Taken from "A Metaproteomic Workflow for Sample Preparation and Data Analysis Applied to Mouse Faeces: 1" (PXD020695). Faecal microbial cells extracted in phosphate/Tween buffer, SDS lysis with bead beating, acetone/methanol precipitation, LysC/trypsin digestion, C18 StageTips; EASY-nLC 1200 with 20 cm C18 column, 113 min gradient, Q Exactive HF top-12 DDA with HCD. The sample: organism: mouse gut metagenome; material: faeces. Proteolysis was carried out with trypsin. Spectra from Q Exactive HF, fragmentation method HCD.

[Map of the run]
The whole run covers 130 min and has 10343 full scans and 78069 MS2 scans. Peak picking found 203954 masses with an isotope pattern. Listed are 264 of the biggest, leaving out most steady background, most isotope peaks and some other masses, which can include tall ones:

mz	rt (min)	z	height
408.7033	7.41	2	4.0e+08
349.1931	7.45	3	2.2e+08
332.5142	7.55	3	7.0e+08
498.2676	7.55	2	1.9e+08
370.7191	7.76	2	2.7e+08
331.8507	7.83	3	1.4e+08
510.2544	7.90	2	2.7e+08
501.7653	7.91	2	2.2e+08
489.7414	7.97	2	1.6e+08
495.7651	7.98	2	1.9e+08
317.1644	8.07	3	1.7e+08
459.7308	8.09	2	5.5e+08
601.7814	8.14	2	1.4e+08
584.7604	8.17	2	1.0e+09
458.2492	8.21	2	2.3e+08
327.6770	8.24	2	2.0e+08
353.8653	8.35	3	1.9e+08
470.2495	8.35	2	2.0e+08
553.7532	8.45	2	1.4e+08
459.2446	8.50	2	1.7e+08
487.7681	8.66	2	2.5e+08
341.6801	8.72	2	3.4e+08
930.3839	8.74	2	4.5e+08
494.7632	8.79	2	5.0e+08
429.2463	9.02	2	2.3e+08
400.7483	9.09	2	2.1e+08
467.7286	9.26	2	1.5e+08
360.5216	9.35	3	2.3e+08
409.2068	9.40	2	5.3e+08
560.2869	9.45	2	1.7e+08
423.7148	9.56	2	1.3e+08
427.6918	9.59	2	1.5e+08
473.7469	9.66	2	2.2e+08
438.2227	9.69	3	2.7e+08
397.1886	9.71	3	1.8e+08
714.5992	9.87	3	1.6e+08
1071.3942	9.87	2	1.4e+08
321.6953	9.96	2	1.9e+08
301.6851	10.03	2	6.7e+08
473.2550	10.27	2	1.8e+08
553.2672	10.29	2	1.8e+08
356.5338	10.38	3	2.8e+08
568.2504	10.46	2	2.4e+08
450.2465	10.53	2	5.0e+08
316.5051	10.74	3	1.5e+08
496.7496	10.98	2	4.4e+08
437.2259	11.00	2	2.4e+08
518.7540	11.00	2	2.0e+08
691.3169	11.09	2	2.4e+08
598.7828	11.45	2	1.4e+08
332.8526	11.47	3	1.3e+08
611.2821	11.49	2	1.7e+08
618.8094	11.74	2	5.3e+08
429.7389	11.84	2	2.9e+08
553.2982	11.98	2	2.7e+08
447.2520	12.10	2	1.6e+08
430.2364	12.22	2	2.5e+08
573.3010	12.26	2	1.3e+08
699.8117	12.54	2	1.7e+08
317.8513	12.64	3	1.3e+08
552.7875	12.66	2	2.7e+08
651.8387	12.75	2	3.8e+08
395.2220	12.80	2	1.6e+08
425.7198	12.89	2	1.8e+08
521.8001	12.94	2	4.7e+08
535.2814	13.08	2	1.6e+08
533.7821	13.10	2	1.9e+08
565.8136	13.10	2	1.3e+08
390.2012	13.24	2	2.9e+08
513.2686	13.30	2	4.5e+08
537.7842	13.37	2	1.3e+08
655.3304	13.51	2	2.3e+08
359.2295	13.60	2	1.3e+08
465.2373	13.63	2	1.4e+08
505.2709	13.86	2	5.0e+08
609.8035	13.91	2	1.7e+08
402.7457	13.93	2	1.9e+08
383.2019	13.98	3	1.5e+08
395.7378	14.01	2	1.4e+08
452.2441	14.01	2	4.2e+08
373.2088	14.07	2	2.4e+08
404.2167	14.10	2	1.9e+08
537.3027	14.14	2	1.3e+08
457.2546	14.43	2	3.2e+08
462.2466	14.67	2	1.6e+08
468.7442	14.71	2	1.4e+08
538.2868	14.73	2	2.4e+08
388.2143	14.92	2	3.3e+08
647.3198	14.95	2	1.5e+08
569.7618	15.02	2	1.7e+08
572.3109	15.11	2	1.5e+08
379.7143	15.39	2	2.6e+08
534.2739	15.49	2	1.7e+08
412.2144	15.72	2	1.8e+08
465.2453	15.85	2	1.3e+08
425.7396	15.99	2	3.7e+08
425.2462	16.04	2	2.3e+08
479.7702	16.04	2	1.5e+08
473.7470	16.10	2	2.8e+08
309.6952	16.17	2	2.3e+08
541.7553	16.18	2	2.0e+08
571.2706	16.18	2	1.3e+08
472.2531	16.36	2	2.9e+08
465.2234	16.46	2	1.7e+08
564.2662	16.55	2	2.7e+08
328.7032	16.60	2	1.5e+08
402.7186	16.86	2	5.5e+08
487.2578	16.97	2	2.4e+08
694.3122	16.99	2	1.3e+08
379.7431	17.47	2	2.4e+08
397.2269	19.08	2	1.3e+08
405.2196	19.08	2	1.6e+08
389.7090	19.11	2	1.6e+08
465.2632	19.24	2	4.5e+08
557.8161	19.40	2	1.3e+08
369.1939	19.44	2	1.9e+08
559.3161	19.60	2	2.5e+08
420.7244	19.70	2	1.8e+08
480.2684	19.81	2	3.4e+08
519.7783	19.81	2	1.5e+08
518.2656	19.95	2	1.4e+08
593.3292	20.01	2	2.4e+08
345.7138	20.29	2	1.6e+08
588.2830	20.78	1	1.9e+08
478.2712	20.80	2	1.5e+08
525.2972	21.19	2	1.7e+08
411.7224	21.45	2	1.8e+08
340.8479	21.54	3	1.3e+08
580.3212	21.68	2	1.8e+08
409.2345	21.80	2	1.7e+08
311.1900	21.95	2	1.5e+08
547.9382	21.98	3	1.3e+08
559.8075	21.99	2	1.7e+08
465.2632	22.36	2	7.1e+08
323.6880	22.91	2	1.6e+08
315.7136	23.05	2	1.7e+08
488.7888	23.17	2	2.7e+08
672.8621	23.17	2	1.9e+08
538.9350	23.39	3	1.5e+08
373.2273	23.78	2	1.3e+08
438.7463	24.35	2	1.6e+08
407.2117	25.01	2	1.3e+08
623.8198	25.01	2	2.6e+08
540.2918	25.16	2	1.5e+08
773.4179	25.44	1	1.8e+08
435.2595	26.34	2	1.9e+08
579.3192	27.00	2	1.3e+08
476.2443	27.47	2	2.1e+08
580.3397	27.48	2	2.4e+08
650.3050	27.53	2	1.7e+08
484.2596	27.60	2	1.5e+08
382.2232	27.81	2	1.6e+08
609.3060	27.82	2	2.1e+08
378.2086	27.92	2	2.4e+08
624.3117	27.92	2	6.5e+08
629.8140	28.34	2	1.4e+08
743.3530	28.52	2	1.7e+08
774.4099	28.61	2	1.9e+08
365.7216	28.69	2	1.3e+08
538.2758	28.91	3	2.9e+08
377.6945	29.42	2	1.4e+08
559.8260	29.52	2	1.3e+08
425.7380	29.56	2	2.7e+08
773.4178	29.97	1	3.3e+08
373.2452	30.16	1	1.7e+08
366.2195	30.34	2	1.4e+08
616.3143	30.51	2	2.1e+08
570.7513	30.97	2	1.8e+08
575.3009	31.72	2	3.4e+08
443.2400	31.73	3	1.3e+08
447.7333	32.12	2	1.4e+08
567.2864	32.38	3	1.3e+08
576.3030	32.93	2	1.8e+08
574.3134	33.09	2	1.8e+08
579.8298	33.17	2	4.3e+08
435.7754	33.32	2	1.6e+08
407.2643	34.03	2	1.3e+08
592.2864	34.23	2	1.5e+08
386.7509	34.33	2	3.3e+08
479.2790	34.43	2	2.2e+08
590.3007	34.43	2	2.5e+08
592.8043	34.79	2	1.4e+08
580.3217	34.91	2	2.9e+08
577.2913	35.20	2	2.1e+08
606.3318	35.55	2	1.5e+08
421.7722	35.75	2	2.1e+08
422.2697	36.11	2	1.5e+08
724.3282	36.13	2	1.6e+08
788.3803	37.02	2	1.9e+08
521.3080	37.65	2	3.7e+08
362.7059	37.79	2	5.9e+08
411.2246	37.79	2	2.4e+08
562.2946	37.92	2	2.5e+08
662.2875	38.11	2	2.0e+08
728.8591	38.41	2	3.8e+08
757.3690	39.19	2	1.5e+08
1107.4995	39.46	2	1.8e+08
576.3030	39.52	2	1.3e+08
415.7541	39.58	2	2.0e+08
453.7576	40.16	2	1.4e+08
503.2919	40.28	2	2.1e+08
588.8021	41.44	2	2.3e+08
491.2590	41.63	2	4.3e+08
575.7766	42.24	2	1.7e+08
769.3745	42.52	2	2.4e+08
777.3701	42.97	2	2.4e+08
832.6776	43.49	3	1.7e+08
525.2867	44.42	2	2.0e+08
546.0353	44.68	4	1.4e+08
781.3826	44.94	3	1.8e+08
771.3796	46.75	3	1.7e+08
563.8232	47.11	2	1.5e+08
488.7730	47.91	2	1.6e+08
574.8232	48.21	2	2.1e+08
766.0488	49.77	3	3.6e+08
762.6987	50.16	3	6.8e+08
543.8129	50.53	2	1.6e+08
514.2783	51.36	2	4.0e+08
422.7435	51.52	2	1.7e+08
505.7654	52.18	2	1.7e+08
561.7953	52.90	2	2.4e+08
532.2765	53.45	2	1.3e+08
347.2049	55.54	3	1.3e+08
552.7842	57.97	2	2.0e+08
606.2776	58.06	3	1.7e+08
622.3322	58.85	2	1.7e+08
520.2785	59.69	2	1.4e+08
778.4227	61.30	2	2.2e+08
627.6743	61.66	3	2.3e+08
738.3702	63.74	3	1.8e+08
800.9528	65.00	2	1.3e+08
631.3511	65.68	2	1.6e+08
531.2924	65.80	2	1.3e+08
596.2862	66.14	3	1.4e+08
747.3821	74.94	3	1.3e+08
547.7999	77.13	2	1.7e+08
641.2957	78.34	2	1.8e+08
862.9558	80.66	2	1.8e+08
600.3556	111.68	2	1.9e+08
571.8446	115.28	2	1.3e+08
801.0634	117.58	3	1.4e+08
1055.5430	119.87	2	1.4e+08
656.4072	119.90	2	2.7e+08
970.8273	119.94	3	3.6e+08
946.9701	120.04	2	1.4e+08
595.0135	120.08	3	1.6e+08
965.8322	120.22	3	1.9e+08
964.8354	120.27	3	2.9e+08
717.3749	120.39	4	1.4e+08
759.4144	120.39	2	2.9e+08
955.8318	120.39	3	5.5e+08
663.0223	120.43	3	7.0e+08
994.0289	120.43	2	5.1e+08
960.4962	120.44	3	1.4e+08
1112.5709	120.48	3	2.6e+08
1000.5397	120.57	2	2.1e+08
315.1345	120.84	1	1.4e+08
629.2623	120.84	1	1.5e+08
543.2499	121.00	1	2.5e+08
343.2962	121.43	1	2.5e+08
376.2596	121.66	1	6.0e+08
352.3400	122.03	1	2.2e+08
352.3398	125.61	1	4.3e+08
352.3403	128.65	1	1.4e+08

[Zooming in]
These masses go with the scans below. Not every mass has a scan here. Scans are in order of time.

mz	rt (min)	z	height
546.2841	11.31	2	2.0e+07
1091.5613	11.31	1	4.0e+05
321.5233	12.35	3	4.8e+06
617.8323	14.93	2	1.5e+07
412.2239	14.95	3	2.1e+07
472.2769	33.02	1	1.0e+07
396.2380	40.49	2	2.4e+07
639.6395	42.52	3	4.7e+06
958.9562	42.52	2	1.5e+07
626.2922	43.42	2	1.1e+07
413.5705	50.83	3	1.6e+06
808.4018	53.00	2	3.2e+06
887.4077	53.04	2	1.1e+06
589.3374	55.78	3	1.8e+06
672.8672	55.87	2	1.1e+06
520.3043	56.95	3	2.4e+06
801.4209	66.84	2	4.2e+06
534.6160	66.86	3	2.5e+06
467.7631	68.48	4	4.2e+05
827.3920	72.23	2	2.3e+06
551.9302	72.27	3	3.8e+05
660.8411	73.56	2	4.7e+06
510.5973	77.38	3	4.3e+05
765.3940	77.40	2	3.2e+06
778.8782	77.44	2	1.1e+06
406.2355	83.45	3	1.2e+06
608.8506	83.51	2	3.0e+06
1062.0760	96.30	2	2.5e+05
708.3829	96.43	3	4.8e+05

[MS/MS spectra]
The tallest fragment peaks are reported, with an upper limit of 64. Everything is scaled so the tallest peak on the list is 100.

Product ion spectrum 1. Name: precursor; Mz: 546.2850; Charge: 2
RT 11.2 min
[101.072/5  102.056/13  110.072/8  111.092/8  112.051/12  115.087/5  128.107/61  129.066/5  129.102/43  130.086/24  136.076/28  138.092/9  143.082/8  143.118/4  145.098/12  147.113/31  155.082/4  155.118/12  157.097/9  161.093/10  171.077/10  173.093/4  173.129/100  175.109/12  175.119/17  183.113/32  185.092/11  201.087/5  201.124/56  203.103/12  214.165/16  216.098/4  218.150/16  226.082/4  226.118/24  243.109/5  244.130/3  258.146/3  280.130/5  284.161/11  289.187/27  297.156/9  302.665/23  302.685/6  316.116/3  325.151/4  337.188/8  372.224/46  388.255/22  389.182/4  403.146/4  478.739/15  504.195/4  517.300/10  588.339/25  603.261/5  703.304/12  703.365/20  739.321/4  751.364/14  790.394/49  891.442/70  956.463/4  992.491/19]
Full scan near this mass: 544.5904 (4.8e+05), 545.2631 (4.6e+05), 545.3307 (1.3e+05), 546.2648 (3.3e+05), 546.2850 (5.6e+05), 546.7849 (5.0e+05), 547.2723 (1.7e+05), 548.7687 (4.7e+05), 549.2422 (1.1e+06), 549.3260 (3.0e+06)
Best match: VTTSDAEVAAK, probability 99%
Ion assignments: 102.06 imm(E), 115.09 int(AA-CO), 129.10 y1-H2O+, 130.09 y1-NH3+, 143.08 int(AA), 147.11 y1+, 173.09 int(AE-CO), 173.13 a2+, 175.11 int(TT-CO), 183.11 b2-H2O+, 185.09 int(TT-H2O), 201.09 int(AE), 201.12 b2+, 203.10 int(TT), 218.15 y2+, 284.16 b3-H2O+, 289.19 y3+, 316.12 int(DAE), 388.26 y4+, 403.15 int(SDAE), 517.30 y5+, 588.34 y6+, 703.37 y7+, 790.39 y8+, 891.44 y9+, 992.49 y10+

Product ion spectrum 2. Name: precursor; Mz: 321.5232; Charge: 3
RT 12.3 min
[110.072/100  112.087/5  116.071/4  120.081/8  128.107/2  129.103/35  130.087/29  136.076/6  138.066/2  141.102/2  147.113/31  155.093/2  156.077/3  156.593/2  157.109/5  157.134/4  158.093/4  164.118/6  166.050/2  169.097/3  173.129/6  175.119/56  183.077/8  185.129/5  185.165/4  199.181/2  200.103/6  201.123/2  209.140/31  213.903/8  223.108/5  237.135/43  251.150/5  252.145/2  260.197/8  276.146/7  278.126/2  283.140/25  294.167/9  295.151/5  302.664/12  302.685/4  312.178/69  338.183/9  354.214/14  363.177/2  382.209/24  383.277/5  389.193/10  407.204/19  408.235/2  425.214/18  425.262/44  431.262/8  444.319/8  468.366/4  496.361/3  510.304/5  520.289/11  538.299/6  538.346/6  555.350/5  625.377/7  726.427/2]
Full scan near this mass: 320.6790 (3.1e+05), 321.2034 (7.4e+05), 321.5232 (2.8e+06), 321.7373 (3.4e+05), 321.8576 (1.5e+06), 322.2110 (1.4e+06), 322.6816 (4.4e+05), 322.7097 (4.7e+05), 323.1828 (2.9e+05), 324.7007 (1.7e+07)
Best match: HVTSLLHR, probability 50%; or HVTSILHR, probability 50%
Mass alone cannot separate the I and L versions.
Ion assignments, taking the likeliest candidate: 110.07 imm(H), 112.09 imm(R-NH3), 156.59 y2++, 157.11 y1-H2O+, 158.09 y1-NH3+, 173.13 int(VT-CO), 175.12 y1+, 201.12 int(VT), 209.14 a2+, 237.14 b2+, 251.15 int(LH), 294.17 y2-H2O+, 295.15 y2-NH3+, 312.18 y2+, 338.18 b3+, 407.20 b4-H2O+, 408.24 y3-NH3+, 425.21 b4+, 425.26 y3+, 510.30 a5+, 520.29 b5-H2O+, 538.30 b5+, 538.35 y4+, 625.38 y5+, 726.43 y6+

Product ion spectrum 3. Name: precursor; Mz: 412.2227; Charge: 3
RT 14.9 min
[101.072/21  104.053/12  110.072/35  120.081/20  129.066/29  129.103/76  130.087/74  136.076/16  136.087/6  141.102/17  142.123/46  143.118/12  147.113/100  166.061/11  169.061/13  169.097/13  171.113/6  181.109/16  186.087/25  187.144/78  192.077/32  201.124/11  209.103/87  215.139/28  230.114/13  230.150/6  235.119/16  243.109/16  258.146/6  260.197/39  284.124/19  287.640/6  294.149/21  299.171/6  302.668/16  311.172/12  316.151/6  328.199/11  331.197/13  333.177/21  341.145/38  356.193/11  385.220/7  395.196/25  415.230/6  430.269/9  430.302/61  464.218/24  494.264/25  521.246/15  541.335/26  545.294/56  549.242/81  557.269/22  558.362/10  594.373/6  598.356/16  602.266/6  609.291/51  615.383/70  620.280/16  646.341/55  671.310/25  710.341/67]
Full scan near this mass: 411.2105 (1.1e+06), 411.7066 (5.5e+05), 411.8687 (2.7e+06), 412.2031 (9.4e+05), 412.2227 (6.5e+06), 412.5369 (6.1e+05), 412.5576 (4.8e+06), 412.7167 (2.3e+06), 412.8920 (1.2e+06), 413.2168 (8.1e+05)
Best match: AHPADGAGQGLIK, probability 99%
Ion assignments: 101.07 imm(Q), 110.07 imm(H), 129.07 int(GA), 129.10 y1-H2O+, 130.09 y1-NH3+, 141.10 int(PA-CO), 143.12 int(GL-CO), 147.11 y1+, 169.10 int(PA), 171.11 int(GL), 181.11 a2+, 186.09 int(GQ), 187.14 y3++, 209.10 b2+, 235.12 int(HP), 243.11 int(GQG), 260.20 y2+, 284.12 int(PAD), 299.17 int(QGL), 341.15 int(PADG), 356.19 int(GQGL), 430.30 y4+, 521.25 a6+, 541.34 y5-NH3+, 549.24 b6+, 558.36 y5+, 598.36 y6-NH3+, 602.27 b7-H2O+, 615.38 y6+, 620.28 b7+
Probable second peptide in the scan: RLDGDNVMGEK (3+, m/z 411.87): 333.18 y3+, 385.22 b3+, 464.22 y4+, 557.27 b5+, 671.31 b6+

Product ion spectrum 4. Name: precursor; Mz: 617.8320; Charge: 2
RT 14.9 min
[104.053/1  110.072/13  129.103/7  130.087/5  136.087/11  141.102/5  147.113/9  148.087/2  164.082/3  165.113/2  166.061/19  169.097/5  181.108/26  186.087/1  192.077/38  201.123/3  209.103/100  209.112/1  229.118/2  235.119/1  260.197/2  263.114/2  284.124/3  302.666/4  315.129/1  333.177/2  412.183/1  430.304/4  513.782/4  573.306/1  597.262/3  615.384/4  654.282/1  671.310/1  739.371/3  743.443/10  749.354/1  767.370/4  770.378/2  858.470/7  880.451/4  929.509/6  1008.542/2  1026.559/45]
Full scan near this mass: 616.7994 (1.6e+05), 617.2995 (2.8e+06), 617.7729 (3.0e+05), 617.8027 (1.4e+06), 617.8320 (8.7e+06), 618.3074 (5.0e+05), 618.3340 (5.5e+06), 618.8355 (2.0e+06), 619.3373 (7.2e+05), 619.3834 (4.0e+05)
Same neutral mass as scan 3, at another charge and at about the same time. The peaks in common include that scan's b2+, y1+, y2+, y4+ and y6+.
Best match: AHPADGAGQGLIK, probability 99%
Ion assignments: 110.07 imm(H), 129.10 y1-H2O+, 130.09 y1-NH3+, 141.10 int(PA-CO), 147.11 y1+, 169.10 int(PA), 181.11 a2+, 186.09 int(GQ), 209.10 b2+, 235.12 int(HP), 260.20 y2+, 284.12 int(PAD), 315.13 int(ADGA), 412.18 int(PADGA), 430.30 y4+, 513.78 y11++, 573.31 y12-H2O++, 615.38 y6+, 743.44 y8+, 858.47 y9+, 929.51 y10+, 1008.54 y11-H2O+, 1026.56 y11+

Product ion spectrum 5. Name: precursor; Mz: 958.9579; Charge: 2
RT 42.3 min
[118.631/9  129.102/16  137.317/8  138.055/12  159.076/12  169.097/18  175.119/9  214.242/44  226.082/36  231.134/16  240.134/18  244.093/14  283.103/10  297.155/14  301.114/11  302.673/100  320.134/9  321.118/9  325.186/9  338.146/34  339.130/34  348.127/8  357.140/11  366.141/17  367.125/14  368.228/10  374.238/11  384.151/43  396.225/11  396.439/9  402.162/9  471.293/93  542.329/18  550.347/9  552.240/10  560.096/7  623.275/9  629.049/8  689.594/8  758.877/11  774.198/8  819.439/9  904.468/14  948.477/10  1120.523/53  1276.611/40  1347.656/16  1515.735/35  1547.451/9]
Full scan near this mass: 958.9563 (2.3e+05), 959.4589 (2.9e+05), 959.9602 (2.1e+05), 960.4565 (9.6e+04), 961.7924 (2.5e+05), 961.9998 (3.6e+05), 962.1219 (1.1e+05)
Best match: ENGTPAAGVGDEGGYAPNLK, probability 99%
Ion assignments: 129.10 y1-H2O+, 159.08 int(GT), 169.10 int(PA), 226.08 b2-H2O+, 240.13 int(PAA), 244.09 b2+, 283.10 b3-H2O+, 297.16 int(PAAG), 301.11 b3+, 325.19 int(PNL), 374.24 y3+, 384.15 b4-H2O+, 396.23 int(APNL), 402.16 b4+, 471.29 y4+, 542.33 y5+, 552.24 b6-H2O+, 623.28 b7-H2O+, 819.44 y8+, 948.48 y9+, 1120.52 y11+, 1276.61 y13+, 1347.66 y14+, 1515.74 y16+

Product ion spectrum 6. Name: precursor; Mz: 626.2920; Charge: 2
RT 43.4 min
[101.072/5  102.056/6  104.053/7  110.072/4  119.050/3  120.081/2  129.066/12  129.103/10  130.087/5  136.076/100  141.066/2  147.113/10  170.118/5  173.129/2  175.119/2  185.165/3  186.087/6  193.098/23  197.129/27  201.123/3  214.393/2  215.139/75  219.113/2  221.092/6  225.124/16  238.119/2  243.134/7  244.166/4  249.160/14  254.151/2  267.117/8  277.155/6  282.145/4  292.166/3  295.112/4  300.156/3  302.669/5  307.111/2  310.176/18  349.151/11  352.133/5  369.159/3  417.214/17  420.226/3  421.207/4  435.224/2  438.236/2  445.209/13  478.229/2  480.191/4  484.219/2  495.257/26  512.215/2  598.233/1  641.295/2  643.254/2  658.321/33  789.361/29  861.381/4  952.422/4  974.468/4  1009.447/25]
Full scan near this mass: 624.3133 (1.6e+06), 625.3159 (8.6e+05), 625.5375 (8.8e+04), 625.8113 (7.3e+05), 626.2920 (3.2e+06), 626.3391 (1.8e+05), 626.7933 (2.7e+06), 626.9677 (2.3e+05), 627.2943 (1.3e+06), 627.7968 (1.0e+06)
Best match: EIGYMYGQYK, probability 99%
Ion assignments: 101.07 imm(Q), 102.06 a1+, 104.05 imm(M), 129.10 y1-H2O+, 130.09 y1-NH3+, 136.08 imm(Y), 147.11 y1+, 186.09 int(GQ), 193.10 int(GY-CO), 215.14 a2+, 221.09 int(GY), 225.12 b2-H2O+, 243.13 b2+, 267.12 int(YM-CO), 282.15 b3-H2O+, 292.17 y2-H2O+, 295.11 int(YM), 300.16 b3+, 310.18 y2+, 349.15 int(YGQ), 352.13 int(GYM), 420.23 y3-H2O+, 421.21 y3-NH3+, 438.24 y3+, 445.21 b4-H2O+, 478.23 y4-NH3+, 480.19 int(MYGQ), 495.26 y4+, 512.22 int(YGQY), 641.30 y5-NH3+, 658.32 y5+, 789.36 y6+, 952.42 y7+, 1009.45 y8+

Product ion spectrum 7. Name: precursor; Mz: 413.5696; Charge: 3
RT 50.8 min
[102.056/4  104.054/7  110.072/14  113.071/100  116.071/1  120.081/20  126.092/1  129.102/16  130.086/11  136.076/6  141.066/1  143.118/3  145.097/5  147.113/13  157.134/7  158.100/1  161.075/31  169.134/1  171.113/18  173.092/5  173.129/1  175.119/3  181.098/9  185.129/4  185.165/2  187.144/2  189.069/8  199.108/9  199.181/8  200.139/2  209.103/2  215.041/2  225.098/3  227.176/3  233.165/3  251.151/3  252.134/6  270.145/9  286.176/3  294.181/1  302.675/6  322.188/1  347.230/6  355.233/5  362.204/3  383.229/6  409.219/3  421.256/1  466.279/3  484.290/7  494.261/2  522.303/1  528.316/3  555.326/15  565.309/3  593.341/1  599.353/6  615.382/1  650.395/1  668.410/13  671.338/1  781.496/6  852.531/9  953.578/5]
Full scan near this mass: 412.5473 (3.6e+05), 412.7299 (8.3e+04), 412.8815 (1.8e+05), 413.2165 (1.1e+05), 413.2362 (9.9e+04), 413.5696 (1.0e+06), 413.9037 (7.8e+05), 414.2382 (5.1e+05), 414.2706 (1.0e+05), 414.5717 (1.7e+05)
Best match: GMPTAIIAHTVK, probability 99%
Ion assignments: 104.05 imm(M), 110.07 imm(H), 129.10 y1-H2O+, 130.09 y1-NH3+, 147.11 y1+, 161.08 a2+, 189.07 b2+, 252.13 int(PTA-H2O), 270.15 int(PTA), 286.18 int(TAI), 322.19 int(IAH), 347.23 y3+, 383.23 int(PTAI), 409.22 int(AHTV), 466.28 y4-H2O+, 484.29 y4+, 555.33 y5+, 650.40 y6-H2O+, 668.41 y6+, 781.50 y7+, 852.53 y8+, 953.58 y9+

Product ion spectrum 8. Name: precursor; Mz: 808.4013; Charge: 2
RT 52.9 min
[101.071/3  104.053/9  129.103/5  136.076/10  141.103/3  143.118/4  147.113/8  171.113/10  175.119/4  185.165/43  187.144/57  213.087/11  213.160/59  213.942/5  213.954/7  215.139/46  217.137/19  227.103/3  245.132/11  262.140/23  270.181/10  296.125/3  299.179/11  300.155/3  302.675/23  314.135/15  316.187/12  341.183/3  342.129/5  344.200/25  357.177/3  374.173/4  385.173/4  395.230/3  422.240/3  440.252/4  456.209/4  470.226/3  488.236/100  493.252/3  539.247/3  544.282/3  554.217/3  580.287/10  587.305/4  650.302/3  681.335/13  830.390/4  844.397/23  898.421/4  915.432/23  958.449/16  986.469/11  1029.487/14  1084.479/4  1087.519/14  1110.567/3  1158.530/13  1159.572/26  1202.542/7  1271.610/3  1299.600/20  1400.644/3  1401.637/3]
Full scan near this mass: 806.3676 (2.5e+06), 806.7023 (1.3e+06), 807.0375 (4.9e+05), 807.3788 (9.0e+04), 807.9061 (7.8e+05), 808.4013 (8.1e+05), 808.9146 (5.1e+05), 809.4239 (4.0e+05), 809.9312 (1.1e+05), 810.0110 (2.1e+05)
Best match: VIMIEAGANEVPEDK at M+1, probability 90%
Ion assignments: 104.05 imm(M), 129.10 y1-H2O+, 147.11 y1+, 185.17 a2+, 213.16 b2+, 217.14 int(IM-CO), 227.10 int(PE), 245.13 int(IM), 262.14 y2+, 342.13 int(PED), 344.20 b3+, 374.17 int(MIE), 470.23 y4-H2O+, 488.24 y4+, 587.31 y5+, 830.39 y7+, 958.45 y9+, 1029.49 y10+, 1158.53 y11+, 1271.61 y12+

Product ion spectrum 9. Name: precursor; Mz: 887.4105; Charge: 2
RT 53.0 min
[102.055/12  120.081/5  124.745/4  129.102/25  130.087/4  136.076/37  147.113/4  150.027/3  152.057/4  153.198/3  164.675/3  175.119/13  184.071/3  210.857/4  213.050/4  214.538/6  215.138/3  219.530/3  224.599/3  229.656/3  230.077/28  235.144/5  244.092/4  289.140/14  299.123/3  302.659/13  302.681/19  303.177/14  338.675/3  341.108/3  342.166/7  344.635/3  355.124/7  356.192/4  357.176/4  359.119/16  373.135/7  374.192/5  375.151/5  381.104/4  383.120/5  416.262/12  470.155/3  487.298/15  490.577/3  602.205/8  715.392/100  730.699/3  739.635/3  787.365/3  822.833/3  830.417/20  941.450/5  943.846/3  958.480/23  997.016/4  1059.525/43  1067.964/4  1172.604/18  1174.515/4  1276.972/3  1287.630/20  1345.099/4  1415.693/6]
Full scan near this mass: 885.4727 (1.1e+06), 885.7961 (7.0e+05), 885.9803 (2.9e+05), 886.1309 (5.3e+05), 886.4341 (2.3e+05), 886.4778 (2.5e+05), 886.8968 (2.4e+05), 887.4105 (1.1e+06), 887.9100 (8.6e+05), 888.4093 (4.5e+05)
Best match: NDEGADLTQDPMALQR, probability 99%
Ion assignments: 102.06 imm(E), 175.12 y1+, 213.05 b2-NH3+, 215.14 int(LT), 230.08 b2+, 244.09 int(QD), 303.18 y2+, 341.11 b3-H2O+, 357.18 int(GADL), 359.12 b3+, 373.14 int(DEGA), 416.26 y3+, 470.16 b5-NH3+, 487.30 y4+, 602.21 b6+, 715.39 y6+, 830.42 y7+, 941.45 y8-NH3+, 958.48 y8+, 1059.53 y9+, 1172.60 y10+, 1287.63 y11+, 1415.69 y13+

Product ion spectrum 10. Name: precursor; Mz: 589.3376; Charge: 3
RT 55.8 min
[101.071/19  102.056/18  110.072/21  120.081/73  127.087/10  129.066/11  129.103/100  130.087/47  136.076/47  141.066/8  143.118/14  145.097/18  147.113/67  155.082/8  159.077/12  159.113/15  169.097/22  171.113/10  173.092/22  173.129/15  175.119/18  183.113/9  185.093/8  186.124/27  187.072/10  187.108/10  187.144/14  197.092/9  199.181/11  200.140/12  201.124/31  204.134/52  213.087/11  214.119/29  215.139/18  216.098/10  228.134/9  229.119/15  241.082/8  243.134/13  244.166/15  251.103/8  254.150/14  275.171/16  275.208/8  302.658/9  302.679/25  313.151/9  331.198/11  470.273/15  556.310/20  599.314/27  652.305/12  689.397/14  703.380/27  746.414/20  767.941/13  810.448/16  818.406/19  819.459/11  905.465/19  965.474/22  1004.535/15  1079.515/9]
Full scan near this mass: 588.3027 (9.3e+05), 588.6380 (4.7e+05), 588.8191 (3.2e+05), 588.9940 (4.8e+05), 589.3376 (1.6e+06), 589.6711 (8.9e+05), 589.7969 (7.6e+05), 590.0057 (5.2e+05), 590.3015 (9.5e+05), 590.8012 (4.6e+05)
Best match: RAIEEPLREIVANAGK, probability 90%
Ion assignments: 102.06 imm(E), 129.10 y1-H2O+, 130.09 y1-NH3+, 147.11 y1+, 186.12 y2-H2O+, 187.11 y2-NH3+, 204.13 y2+, 275.17 y3+, 470.27 b4+, 599.31 b5+, 689.40 b12++, 746.41 b13++, 810.45 b15++

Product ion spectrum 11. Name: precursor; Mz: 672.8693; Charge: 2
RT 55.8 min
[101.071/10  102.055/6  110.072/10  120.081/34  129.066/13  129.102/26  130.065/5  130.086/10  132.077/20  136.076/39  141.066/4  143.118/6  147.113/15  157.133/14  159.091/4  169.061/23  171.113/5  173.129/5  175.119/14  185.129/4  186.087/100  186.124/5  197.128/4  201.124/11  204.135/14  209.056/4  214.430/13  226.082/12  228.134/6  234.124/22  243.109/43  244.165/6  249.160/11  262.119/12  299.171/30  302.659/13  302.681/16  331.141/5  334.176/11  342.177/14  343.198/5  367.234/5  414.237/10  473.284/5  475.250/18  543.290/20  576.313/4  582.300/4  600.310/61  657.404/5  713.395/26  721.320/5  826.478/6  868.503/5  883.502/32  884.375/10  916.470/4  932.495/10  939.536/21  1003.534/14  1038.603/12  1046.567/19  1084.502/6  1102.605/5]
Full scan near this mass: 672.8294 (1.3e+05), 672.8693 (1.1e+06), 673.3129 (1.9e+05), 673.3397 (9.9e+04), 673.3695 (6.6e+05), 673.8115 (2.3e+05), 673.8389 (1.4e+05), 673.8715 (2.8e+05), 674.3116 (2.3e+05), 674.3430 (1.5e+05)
Best match: GQIYGLLGPNGAGK, probability 50%; or GQLYGLIGPNGAGK, probability 50%
Mass alone cannot separate the I and L versions.
Ion assignments, taking the likeliest candidate: 101.07 imm(Q), 129.07 int(GA), 129.10 y1-H2O+, 130.09 y1-NH3+, 136.08 imm(Y), 143.12 int(GL-CO), 147.11 y1+, 169.06 b2-NH3+, 171.11 int(GL), 186.09 b2+, 186.12 y2-H2O+, 204.14 y2+, 243.11 int(NGA), 299.17 b3+, 334.18 int(IYG), 543.29 y6+, 600.31 y7+, 713.40 y8+, 826.48 y9+, 883.50 y10+, 1046.57 y11+

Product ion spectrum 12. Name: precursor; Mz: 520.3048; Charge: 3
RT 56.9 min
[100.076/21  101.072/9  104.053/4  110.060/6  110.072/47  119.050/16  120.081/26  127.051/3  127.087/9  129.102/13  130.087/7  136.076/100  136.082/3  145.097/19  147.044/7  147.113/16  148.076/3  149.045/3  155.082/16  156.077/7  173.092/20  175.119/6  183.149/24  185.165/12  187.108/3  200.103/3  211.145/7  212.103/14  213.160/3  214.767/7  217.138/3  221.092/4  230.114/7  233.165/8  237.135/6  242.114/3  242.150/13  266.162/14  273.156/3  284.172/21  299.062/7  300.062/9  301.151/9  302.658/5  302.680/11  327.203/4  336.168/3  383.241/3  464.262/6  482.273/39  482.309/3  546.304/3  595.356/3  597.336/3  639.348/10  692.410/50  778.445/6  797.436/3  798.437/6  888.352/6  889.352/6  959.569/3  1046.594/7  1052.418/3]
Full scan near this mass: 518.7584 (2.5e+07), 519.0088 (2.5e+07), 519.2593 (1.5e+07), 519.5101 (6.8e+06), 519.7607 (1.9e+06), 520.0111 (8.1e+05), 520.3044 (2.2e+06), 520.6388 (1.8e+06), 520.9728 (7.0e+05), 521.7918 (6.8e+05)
Best match: ATGAIVSGPIPLPTHK, probability 99%
Ion assignments: 110.07 imm(H), 129.10 y1-H2O+, 130.09 y1-NH3+, 145.10 a2+, 147.11 y1+, 155.08 b2-H2O+, 173.09 b2+, 183.15 int(PI-CO), 185.17 int(IV-CO), 187.11 int(VS), 211.15 int(PI), 212.10 b3-H2O+, 213.16 int(IV), 230.11 b3+, 242.11 int(SGP), 242.15 int(GAI), 266.16 y2-H2O+, 273.16 a4+, 284.17 y2+, 301.15 b4+, 336.17 int(PTH), 464.26 y4-H2O+, 482.27 y4+, 546.30 int(PLPTH), 595.36 y5+, 639.35 b8-H2O+, 692.41 y6+, 959.57 y9+, 1046.59 y10+

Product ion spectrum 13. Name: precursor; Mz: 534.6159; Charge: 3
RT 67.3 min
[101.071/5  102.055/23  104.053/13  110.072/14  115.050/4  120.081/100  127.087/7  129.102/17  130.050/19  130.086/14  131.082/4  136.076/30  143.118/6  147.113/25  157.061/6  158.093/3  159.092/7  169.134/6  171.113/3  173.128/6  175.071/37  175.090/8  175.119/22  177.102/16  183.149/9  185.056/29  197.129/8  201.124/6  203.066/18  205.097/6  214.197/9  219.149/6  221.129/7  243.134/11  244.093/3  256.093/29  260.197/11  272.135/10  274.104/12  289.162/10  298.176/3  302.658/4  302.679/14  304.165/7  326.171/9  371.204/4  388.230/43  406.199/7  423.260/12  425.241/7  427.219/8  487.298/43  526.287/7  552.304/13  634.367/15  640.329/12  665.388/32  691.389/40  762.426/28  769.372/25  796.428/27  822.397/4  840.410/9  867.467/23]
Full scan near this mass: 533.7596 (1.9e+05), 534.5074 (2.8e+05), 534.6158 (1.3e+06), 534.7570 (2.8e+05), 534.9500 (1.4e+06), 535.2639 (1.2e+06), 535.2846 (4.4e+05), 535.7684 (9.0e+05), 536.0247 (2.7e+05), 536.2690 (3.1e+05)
Best match: TPVQ[Deamidated]VNEAAGFVVNR, probability 98%
Ion assignments: 102.06 imm(E), 120.08 imm(F), 158.09 y1-NH3+, 171.11 a2+, 175.12 y1+, 272.14 y2-NH3+, 289.16 y2+, 298.18 b3+, 304.17 int(GFV), 326.17 int(PVQ[Deamidated]), 371.20 y3-NH3+, 388.23 y3+, 425.24 int(PVQ[Deamidated]V), 427.22 b4+, 487.30 y4+, 526.29 b5+, 634.37 y5+, 640.33 b6+, 691.39 y6+, 762.43 y7+, 769.37 b7+, 822.40 b8-H2O+, 840.41 b8+

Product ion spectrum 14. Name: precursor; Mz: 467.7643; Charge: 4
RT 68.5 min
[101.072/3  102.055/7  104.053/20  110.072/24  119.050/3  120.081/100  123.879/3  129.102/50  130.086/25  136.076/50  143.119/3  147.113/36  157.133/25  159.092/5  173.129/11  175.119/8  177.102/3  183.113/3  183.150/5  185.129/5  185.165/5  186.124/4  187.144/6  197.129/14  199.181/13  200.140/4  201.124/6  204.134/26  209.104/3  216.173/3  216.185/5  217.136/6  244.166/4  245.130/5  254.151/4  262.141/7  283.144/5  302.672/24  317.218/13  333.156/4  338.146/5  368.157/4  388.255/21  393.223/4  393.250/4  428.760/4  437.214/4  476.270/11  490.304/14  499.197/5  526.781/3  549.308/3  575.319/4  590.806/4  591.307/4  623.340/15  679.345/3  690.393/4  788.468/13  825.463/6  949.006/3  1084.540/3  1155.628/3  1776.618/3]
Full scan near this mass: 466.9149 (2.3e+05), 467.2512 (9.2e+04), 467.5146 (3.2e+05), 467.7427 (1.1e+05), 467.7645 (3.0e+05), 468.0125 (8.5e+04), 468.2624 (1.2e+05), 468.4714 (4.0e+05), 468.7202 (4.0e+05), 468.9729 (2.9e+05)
Best match: KAEVFLHPEEVSLAIGK at M+1, probability 99%
Ion assignments: 102.06 imm(E), 110.07 imm(H), 120.08 imm(F), 129.10 y1-H2O+, 130.09 y1-NH3+, 147.11 y1+, 183.11 b2-NH3+, 186.12 y2-H2O+, 200.14 b2+, 204.13 y2+, 317.22 y3+, 388.26 y4+, 575.32 b5+, 590.81 b10++, 591.31 b10++ isotope, 825.46 b7+

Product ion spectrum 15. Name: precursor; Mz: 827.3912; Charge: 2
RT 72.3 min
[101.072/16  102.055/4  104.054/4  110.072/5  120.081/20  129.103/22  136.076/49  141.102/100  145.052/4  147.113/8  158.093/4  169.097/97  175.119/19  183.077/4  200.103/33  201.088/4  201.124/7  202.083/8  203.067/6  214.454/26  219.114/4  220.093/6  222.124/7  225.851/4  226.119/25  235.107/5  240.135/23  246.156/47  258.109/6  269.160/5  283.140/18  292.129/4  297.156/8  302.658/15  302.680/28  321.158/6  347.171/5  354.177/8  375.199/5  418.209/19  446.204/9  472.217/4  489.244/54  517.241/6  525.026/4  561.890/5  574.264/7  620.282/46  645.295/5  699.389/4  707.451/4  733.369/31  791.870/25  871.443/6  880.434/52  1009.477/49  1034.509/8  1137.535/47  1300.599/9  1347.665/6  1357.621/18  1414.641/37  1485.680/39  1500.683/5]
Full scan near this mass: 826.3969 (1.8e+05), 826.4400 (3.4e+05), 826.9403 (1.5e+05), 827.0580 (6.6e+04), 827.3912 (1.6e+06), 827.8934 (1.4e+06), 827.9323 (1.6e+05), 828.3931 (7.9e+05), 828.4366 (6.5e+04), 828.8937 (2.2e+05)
Best match: APAGGYQEFLMNEAR, probability 99%
Ion assignments: 101.07 imm(Q), 102.06 imm(E), 104.05 imm(M), 120.08 imm(F), 136.08 imm(Y), 141.10 a2+, 158.09 y1-NH3+, 169.10 b2+, 175.12 y1+, 183.08 int(EA-H2O), 201.09 int(EA), 222.12 b3-H2O+, 226.12 int(PAG), 240.14 b3+, 246.16 y2+, 258.11 int(QE), 269.16 a4+, 283.14 int(PAGG), 292.13 int(YQ), 297.16 b4+, 354.18 b5+, 375.20 y3+, 446.20 int(PAGGY), 472.22 y4-NH3+, 489.24 y4+, 517.24 b6+, 574.26 int(PAGGYQ), 620.28 y5+, 645.30 b7+, 733.37 y6+, 791.87 y14++, 880.43 y7+, 1009.48 y8+, 1137.54 y9+, 1300.60 y10+, 1357.62 y11+, 1414.64 y12+, 1485.68 y13+

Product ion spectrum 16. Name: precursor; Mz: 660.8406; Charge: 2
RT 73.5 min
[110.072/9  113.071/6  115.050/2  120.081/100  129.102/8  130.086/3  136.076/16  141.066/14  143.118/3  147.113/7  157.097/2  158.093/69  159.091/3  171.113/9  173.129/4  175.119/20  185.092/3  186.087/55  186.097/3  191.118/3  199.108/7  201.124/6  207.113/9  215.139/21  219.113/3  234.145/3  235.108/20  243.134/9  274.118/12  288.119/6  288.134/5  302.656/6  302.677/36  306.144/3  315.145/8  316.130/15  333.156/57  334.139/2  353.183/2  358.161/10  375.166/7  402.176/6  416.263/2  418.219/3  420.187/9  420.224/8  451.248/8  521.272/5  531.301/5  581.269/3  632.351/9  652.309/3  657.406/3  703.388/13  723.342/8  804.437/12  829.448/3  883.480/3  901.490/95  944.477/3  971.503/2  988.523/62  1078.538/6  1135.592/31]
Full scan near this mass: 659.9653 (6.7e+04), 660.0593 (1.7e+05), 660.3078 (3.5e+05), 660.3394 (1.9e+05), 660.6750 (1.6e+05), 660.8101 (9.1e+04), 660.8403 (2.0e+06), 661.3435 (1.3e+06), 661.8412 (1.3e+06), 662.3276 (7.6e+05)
Best match: NAFSPTATLGWR, probability 99%
Ion assignments: 120.08 imm(F), 143.12 int(LG-CO), 157.10 int(SP-CO), 158.09 a2+, 159.09 imm(W), 171.11 int(LG), 175.12 y1+, 185.09 int(SP), 186.09 b2+, 191.12 int(AF-CO), 199.11 int(PT), 207.11 int(FS-CO), 215.14 int(TL), 219.11 int(AF), 235.11 int(FS), 288.13 int(AFS-H2O), 306.14 int(AFS), 315.15 b3-H2O+, 316.13 b3-NH3+, 333.16 b3+, 402.18 b4-H2O+, 418.22 y3+, 420.19 b4+, 451.25 y8++, 531.30 y4+, 632.35 y5+, 703.39 y6+, 804.44 y7+, 883.48 y8-H2O+, 901.49 y8+, 971.50 y9-NH3+, 988.52 y9+, 1135.59 y10+

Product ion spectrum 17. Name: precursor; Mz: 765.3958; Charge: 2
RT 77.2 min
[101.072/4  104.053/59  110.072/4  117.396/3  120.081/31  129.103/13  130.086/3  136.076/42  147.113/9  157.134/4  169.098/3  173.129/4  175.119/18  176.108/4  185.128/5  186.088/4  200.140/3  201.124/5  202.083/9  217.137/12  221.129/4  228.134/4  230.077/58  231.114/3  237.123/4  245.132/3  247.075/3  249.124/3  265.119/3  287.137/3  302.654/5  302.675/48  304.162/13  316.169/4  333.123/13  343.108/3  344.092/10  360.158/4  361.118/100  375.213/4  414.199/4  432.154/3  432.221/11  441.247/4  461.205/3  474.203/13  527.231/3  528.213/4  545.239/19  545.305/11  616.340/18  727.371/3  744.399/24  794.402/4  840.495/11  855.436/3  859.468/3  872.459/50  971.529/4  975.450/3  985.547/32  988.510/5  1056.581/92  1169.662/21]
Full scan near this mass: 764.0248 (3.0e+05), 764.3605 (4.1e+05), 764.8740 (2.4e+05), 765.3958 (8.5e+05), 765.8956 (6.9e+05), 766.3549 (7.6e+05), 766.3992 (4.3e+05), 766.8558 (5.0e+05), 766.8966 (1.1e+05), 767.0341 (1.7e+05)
Best match: NDMIAIQQALQER, probability 99%
Ion assignments: 101.07 imm(Q), 104.05 imm(M), 157.13 int(IA-CO), 175.12 y1+, 185.13 int(IA), 202.08 a2+, 217.14 int(MI-CO), 230.08 b2+, 245.13 int(MI), 247.08 int(DM), 287.14 y2-NH3+, 304.16 y2+, 316.17 int(MIA), 333.12 a3+, 343.11 b3-H2O+, 344.09 b3-NH3+, 360.16 int(DMI), 361.12 b3+, 432.22 y3+, 441.25 int(AIQQ), 474.20 b4+, 527.23 b5-H2O+, 528.21 b5-NH3+, 545.24 b5+, 545.31 y4+, 616.34 y5+, 727.37 y6-NH3+, 744.40 y6+, 855.44 y7-NH3+, 872.46 y7+, 985.55 y8+, 1056.58 y9+, 1169.66 y10+

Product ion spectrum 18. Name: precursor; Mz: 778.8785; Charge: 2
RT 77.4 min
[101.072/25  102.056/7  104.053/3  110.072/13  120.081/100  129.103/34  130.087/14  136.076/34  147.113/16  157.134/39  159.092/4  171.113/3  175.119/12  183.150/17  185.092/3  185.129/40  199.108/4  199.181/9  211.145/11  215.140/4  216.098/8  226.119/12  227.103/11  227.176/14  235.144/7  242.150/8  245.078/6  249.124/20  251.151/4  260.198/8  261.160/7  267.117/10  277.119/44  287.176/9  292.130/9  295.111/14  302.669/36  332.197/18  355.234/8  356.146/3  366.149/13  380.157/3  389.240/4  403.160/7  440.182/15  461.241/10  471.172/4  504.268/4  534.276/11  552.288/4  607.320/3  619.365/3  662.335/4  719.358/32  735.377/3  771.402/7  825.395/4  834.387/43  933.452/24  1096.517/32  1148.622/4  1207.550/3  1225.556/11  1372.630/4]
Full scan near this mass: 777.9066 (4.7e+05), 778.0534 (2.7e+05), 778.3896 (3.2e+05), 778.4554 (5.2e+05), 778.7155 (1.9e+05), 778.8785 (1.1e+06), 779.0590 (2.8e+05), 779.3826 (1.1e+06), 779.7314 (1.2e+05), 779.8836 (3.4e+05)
Best match: ALFEYVDGGTDELK, probability 99%
Ion assignments: 102.06 imm(E), 120.08 imm(F), 129.10 y1-H2O+, 130.09 y1-NH3+, 136.08 imm(Y), 147.11 y1+, 157.13 a2+, 185.13 b2+, 216.10 int(GGT), 245.08 int(DE), 249.12 int(FE-CO), 260.20 y2+, 261.16 int(LF), 277.12 int(FE), 332.20 b3+, 389.24 y3+, 440.18 int(FEY), 461.24 b4+, 504.27 y4+, 662.34 y6+, 719.36 y7+, 834.39 y8+, 933.45 y9+, 1096.52 y10+, 1207.55 y11-H2O+, 1225.56 y11+, 1372.63 y12+

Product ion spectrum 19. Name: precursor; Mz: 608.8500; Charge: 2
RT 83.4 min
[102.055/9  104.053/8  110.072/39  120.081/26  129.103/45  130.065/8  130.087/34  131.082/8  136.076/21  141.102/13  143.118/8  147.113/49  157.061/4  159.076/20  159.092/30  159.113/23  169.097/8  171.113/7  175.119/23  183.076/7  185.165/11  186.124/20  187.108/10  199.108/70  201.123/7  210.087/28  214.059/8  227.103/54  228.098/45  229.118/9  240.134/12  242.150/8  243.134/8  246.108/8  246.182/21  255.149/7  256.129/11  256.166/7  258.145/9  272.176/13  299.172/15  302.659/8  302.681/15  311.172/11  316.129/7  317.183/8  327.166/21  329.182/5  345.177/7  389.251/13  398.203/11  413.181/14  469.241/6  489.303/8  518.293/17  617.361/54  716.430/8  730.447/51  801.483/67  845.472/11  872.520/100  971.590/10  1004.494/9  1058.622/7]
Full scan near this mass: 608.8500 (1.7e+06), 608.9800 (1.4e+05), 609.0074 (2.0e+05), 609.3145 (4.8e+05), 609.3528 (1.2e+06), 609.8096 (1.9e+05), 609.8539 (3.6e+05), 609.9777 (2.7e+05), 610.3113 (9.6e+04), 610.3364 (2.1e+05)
Best match: ASSVAAIVETLR, probability 99%
Ion assignments: 102.06 imm(E), 131.08 a2+, 159.08 b2+, 175.12 y1+, 228.10 b3-H2O+, 240.13 int(SVA-H2O), 242.15 int(VAA), 246.11 b3+, 256.17 int(AAI), 258.15 int(SVA), 317.18 a4+, 327.17 b4-H2O+, 329.18 int(SVAA), 345.18 b4+, 389.25 y3+, 398.20 b5-H2O+, 469.24 b6-H2O+, 518.29 y4+, 617.36 y5+, 730.45 y6+, 801.48 y7+, 872.52 y8+, 971.59 y9+, 1058.62 y10+

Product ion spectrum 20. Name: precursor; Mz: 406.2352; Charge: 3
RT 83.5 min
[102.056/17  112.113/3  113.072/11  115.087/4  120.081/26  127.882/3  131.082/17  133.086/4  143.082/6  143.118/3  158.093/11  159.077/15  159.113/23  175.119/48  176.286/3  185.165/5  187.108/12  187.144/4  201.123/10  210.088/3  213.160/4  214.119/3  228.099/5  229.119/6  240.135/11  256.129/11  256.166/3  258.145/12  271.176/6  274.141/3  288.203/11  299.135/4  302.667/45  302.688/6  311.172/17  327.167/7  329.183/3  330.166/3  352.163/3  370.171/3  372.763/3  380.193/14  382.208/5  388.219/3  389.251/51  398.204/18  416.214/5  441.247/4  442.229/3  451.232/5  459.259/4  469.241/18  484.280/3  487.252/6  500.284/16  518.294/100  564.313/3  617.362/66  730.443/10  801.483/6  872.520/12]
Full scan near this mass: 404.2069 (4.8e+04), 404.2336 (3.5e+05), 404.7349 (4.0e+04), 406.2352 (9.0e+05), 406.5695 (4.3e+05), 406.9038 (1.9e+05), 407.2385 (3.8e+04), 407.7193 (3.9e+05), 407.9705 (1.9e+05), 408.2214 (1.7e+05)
Same neutral mass as scan 19, at another charge and at about the same time. Recurring here: that scan's b2+, y1+, y3+, y4+, y5+, y6+, y7+ and y8+.
Best match: ASSVAAIVETLR, probability 99%
Ion assignments: 102.06 imm(E), 115.09 int(AA-CO), 131.08 a2+, 143.08 int(AA), 158.09 y1-NH3+, 159.08 b2+, 159.11 int(SV-CO), 175.12 y1+, 185.17 int(IV-CO), 187.11 int(SV), 201.12 int(VE-CO), 213.16 int(IV), 228.10 b3-H2O+, 229.12 int(VE), 240.14 int(SVA-H2O), 256.13 int(SSV-H2O), 256.17 int(AAI), 258.15 int(SVA), 271.18 y2-NH3+, 274.14 int(SSV), 288.20 y2+, 327.17 b4-H2O+, 329.18 int(SVAA), 330.17 int(VET), 388.22 a5+, 389.25 y3+, 398.20 b5-H2O+, 416.21 b5+, 459.26 a6+, 469.24 b6-H2O+, 487.25 b6+, 500.28 y4-H2O+, 518.29 y4+, 617.36 y5+, 730.44 y6+, 801.48 y7+, 872.52 y8+

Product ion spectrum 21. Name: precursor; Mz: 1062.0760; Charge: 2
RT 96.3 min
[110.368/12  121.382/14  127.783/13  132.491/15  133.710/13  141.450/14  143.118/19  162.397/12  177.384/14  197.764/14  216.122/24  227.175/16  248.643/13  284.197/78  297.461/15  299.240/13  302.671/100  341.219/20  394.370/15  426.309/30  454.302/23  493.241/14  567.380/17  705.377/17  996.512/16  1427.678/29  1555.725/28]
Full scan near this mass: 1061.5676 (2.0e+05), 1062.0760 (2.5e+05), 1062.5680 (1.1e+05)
Best match: ILGIGIGAPNANYYTGTIEGK at M+1, probability 90%
Ion assignments: 227.18 b2+, 284.20 b3+, 341.22 int(LGIG), 426.31 a5+, 454.30 b5+, 705.38 y7+, 996.51 y20-NH3++, 1427.68 y13+, 1555.73 y15+

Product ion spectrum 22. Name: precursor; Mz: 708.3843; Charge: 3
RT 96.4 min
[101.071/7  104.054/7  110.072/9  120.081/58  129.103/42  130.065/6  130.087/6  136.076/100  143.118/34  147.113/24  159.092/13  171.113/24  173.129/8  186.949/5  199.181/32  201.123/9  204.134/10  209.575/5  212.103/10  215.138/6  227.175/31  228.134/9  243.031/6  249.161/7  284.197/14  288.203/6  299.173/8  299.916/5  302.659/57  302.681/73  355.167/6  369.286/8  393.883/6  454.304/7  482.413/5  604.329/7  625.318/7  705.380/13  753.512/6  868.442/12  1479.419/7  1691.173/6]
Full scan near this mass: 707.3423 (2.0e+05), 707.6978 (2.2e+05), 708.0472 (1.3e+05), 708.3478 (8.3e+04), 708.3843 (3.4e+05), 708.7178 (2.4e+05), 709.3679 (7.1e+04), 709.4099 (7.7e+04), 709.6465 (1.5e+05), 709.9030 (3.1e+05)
Best match: ILGIGIGAPNANYYTGTIEGK at M+1, probability 85%
Ion assignments: 129.10 y1-H2O+, 130.09 y1-NH3+, 136.08 imm(Y), 147.11 y1+, 199.18 a2+, 204.13 y2+, 227.18 b2+, 228.13 int(GIG), 284.20 b3+, 299.17 int(GIGA), 454.30 b5+, 604.33 y6+, 705.38 y7+, 868.44 y8+

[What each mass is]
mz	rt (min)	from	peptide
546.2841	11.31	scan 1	VTTSDAEVAAK
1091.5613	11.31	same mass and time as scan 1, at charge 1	VTTSDAEVAAK
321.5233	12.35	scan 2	HVTSLLHR (I or L uncertain)
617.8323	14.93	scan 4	AHPADGAGQGLIK
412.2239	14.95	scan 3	AHPADGAGQGLIK
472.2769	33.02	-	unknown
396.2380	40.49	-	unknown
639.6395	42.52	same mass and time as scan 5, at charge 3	ENGTPAAGVGDEGGYAPNLK
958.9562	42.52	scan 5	ENGTPAAGVGDEGGYAPNLK
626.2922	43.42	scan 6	EIGYMYGQYK
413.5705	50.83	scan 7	GMPTAIIAHTVK
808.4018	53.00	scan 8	VIMIEAGANEVPEDK at M+1
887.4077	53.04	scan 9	NDEGADLTQDPMALQR
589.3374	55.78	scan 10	RAIEEPLREIVANAGK
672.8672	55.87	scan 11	GQIYGLLGPNGAGK (I or L uncertain)
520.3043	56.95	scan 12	ATGAIVSGPIPLPTHK
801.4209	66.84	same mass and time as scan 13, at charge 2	TPVQ[Deamidated]VNEAAGFVVNR
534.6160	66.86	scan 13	TPVQ[Deamidated]VNEAAGFVVNR
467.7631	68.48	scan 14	KAEVFLHPEEVSLAIGK at M+1
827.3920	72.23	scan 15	APAGGYQEFLMNEAR
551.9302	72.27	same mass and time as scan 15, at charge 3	APAGGYQEFLMNEAR
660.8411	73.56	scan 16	NAFSPTATLGWR
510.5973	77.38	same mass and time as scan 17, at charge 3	NDMIAIQQALQER
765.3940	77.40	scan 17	NDMIAIQQALQER
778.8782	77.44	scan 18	ALFEYVDGGTDELK
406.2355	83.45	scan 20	ASSVAAIVETLR
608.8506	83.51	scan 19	ASSVAAIVETLR
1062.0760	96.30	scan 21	ILGIGIGAPNANYYTGTIEGK at M+1
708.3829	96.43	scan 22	ILGIGIGAPNANYYTGTIEGK at M+1